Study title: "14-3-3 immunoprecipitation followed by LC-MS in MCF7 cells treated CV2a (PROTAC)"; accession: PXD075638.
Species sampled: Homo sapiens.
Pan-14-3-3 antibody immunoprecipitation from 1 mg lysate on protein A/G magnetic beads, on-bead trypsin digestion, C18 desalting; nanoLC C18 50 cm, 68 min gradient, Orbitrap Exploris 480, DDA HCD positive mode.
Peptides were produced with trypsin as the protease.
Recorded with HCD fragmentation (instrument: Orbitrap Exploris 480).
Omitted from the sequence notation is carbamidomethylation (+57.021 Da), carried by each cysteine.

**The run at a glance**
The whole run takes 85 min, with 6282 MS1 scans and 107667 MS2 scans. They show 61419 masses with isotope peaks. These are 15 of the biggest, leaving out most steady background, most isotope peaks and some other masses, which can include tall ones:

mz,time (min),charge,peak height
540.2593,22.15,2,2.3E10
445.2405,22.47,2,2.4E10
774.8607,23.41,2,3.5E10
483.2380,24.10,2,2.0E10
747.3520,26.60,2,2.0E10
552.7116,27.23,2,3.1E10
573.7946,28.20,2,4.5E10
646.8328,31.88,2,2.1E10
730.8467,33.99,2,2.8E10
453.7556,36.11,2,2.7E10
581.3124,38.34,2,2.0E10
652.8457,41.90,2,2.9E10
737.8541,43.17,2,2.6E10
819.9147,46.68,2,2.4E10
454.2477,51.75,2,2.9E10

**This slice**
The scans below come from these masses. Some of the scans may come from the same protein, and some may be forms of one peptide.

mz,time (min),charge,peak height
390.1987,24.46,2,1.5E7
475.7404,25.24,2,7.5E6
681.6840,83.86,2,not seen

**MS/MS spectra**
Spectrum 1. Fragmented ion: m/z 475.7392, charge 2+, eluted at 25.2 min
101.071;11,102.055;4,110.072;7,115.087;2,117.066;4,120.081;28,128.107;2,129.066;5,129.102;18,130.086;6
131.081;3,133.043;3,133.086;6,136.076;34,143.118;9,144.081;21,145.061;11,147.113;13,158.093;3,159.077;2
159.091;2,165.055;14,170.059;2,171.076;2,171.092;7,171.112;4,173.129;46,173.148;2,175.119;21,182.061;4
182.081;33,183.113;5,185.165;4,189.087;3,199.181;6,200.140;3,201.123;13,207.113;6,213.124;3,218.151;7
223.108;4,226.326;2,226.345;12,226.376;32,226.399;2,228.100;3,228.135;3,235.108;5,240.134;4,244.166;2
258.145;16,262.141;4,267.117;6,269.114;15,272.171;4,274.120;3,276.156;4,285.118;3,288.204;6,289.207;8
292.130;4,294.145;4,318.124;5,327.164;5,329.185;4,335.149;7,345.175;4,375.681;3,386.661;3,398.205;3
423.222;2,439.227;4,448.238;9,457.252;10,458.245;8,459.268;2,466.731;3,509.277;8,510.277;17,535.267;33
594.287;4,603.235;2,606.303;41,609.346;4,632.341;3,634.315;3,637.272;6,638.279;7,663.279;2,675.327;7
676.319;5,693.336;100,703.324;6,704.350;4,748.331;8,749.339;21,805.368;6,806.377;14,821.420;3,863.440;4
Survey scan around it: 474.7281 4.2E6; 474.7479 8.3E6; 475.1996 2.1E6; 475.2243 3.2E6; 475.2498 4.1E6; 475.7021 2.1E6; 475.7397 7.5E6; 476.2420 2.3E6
Peptide call: SGLSASLCR
Reliability: 0.99
Source protein: Mitochondrial dicarboxylate carrier (SLC25A10, Q9UBX3)
Peak annotations:
693.336 → y6+
606.303 → y5+
535.267 → y4+
175.119 → y1+
258.145 → b3+
145.061 → b2+
448.238 → y3+
675.327 → y6-H2O+
335.149 → y2+
318.124 → y2-NH3+
327.164 → b4-H2O+
240.134 → b3-H2O+
345.175 → b4+
329.185 → internal GLSA
117.066 → a2+
863.440 → y8+
158.093 → y1-NH3+
133.043 → immonium C(cam)
398.205 → b5-H2O+
466.731 → precursor-H2O++
423.222 → y8-H2O++

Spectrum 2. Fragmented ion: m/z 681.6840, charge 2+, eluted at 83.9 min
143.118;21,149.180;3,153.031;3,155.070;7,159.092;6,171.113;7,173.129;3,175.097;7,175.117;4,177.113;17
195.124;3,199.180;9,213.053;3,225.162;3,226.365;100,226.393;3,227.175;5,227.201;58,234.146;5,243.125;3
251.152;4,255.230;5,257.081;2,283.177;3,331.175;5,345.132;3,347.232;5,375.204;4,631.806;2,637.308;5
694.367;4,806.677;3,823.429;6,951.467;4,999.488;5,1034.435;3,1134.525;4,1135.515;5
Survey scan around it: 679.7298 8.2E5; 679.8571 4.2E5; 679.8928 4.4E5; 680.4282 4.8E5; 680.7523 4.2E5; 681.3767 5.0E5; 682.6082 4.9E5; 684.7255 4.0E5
Peptide call: no peptide assigned

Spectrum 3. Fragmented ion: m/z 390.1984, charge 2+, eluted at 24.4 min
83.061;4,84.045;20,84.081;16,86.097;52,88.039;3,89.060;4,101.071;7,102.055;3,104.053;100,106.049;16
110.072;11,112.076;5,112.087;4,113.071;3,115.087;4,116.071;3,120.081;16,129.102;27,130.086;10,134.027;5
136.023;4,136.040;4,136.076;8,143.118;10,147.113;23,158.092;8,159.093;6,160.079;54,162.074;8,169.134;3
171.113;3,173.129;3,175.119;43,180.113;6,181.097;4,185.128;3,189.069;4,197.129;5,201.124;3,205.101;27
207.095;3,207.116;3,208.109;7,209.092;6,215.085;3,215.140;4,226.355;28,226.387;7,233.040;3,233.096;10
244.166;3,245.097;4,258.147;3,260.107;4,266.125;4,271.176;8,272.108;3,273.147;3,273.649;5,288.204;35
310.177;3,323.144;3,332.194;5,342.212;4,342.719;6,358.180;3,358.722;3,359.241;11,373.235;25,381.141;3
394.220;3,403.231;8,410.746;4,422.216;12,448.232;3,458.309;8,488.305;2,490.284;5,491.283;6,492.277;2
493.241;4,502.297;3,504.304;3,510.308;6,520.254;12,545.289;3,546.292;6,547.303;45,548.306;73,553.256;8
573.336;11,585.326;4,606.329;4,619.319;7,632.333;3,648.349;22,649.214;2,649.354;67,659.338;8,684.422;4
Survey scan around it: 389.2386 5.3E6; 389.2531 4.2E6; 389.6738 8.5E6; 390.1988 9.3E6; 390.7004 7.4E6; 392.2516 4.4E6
Peptide call: MTGMALR
Reliability: 0.99
Source protein: Mitochondrial dicarboxylate carrier (SLC25A10, Q9UBX3)
Peak annotations:
104.053 → immonium M
86.097 → immonium L/I
547.303 → y5+
175.119 → y1+
288.204 → y2+
205.101 → a2+
648.349 → y6+
359.241 → y3+
233.096 → b2+
271.176 → y2-NH3+
158.092 → y1-NH3+
490.284 → y4+
112.087 → immonium R-NH3
260.107 → internal GMA
342.212 → y3-NH3+
272.108 → b3-H2O+
215.085 → b2-H2O+

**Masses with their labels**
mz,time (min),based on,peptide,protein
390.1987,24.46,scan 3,MTGMALR,SLC25A10
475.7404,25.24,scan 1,SGLSASLCR,SLC25A10
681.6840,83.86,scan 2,no label,-

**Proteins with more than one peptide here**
- Scans 1 and 3: 2 peptides of Mitochondrial dicarboxylate carrier (SLC25A10, Q9UBX3). These scans cover residues 44-50 and 62-70 of its 287 residues.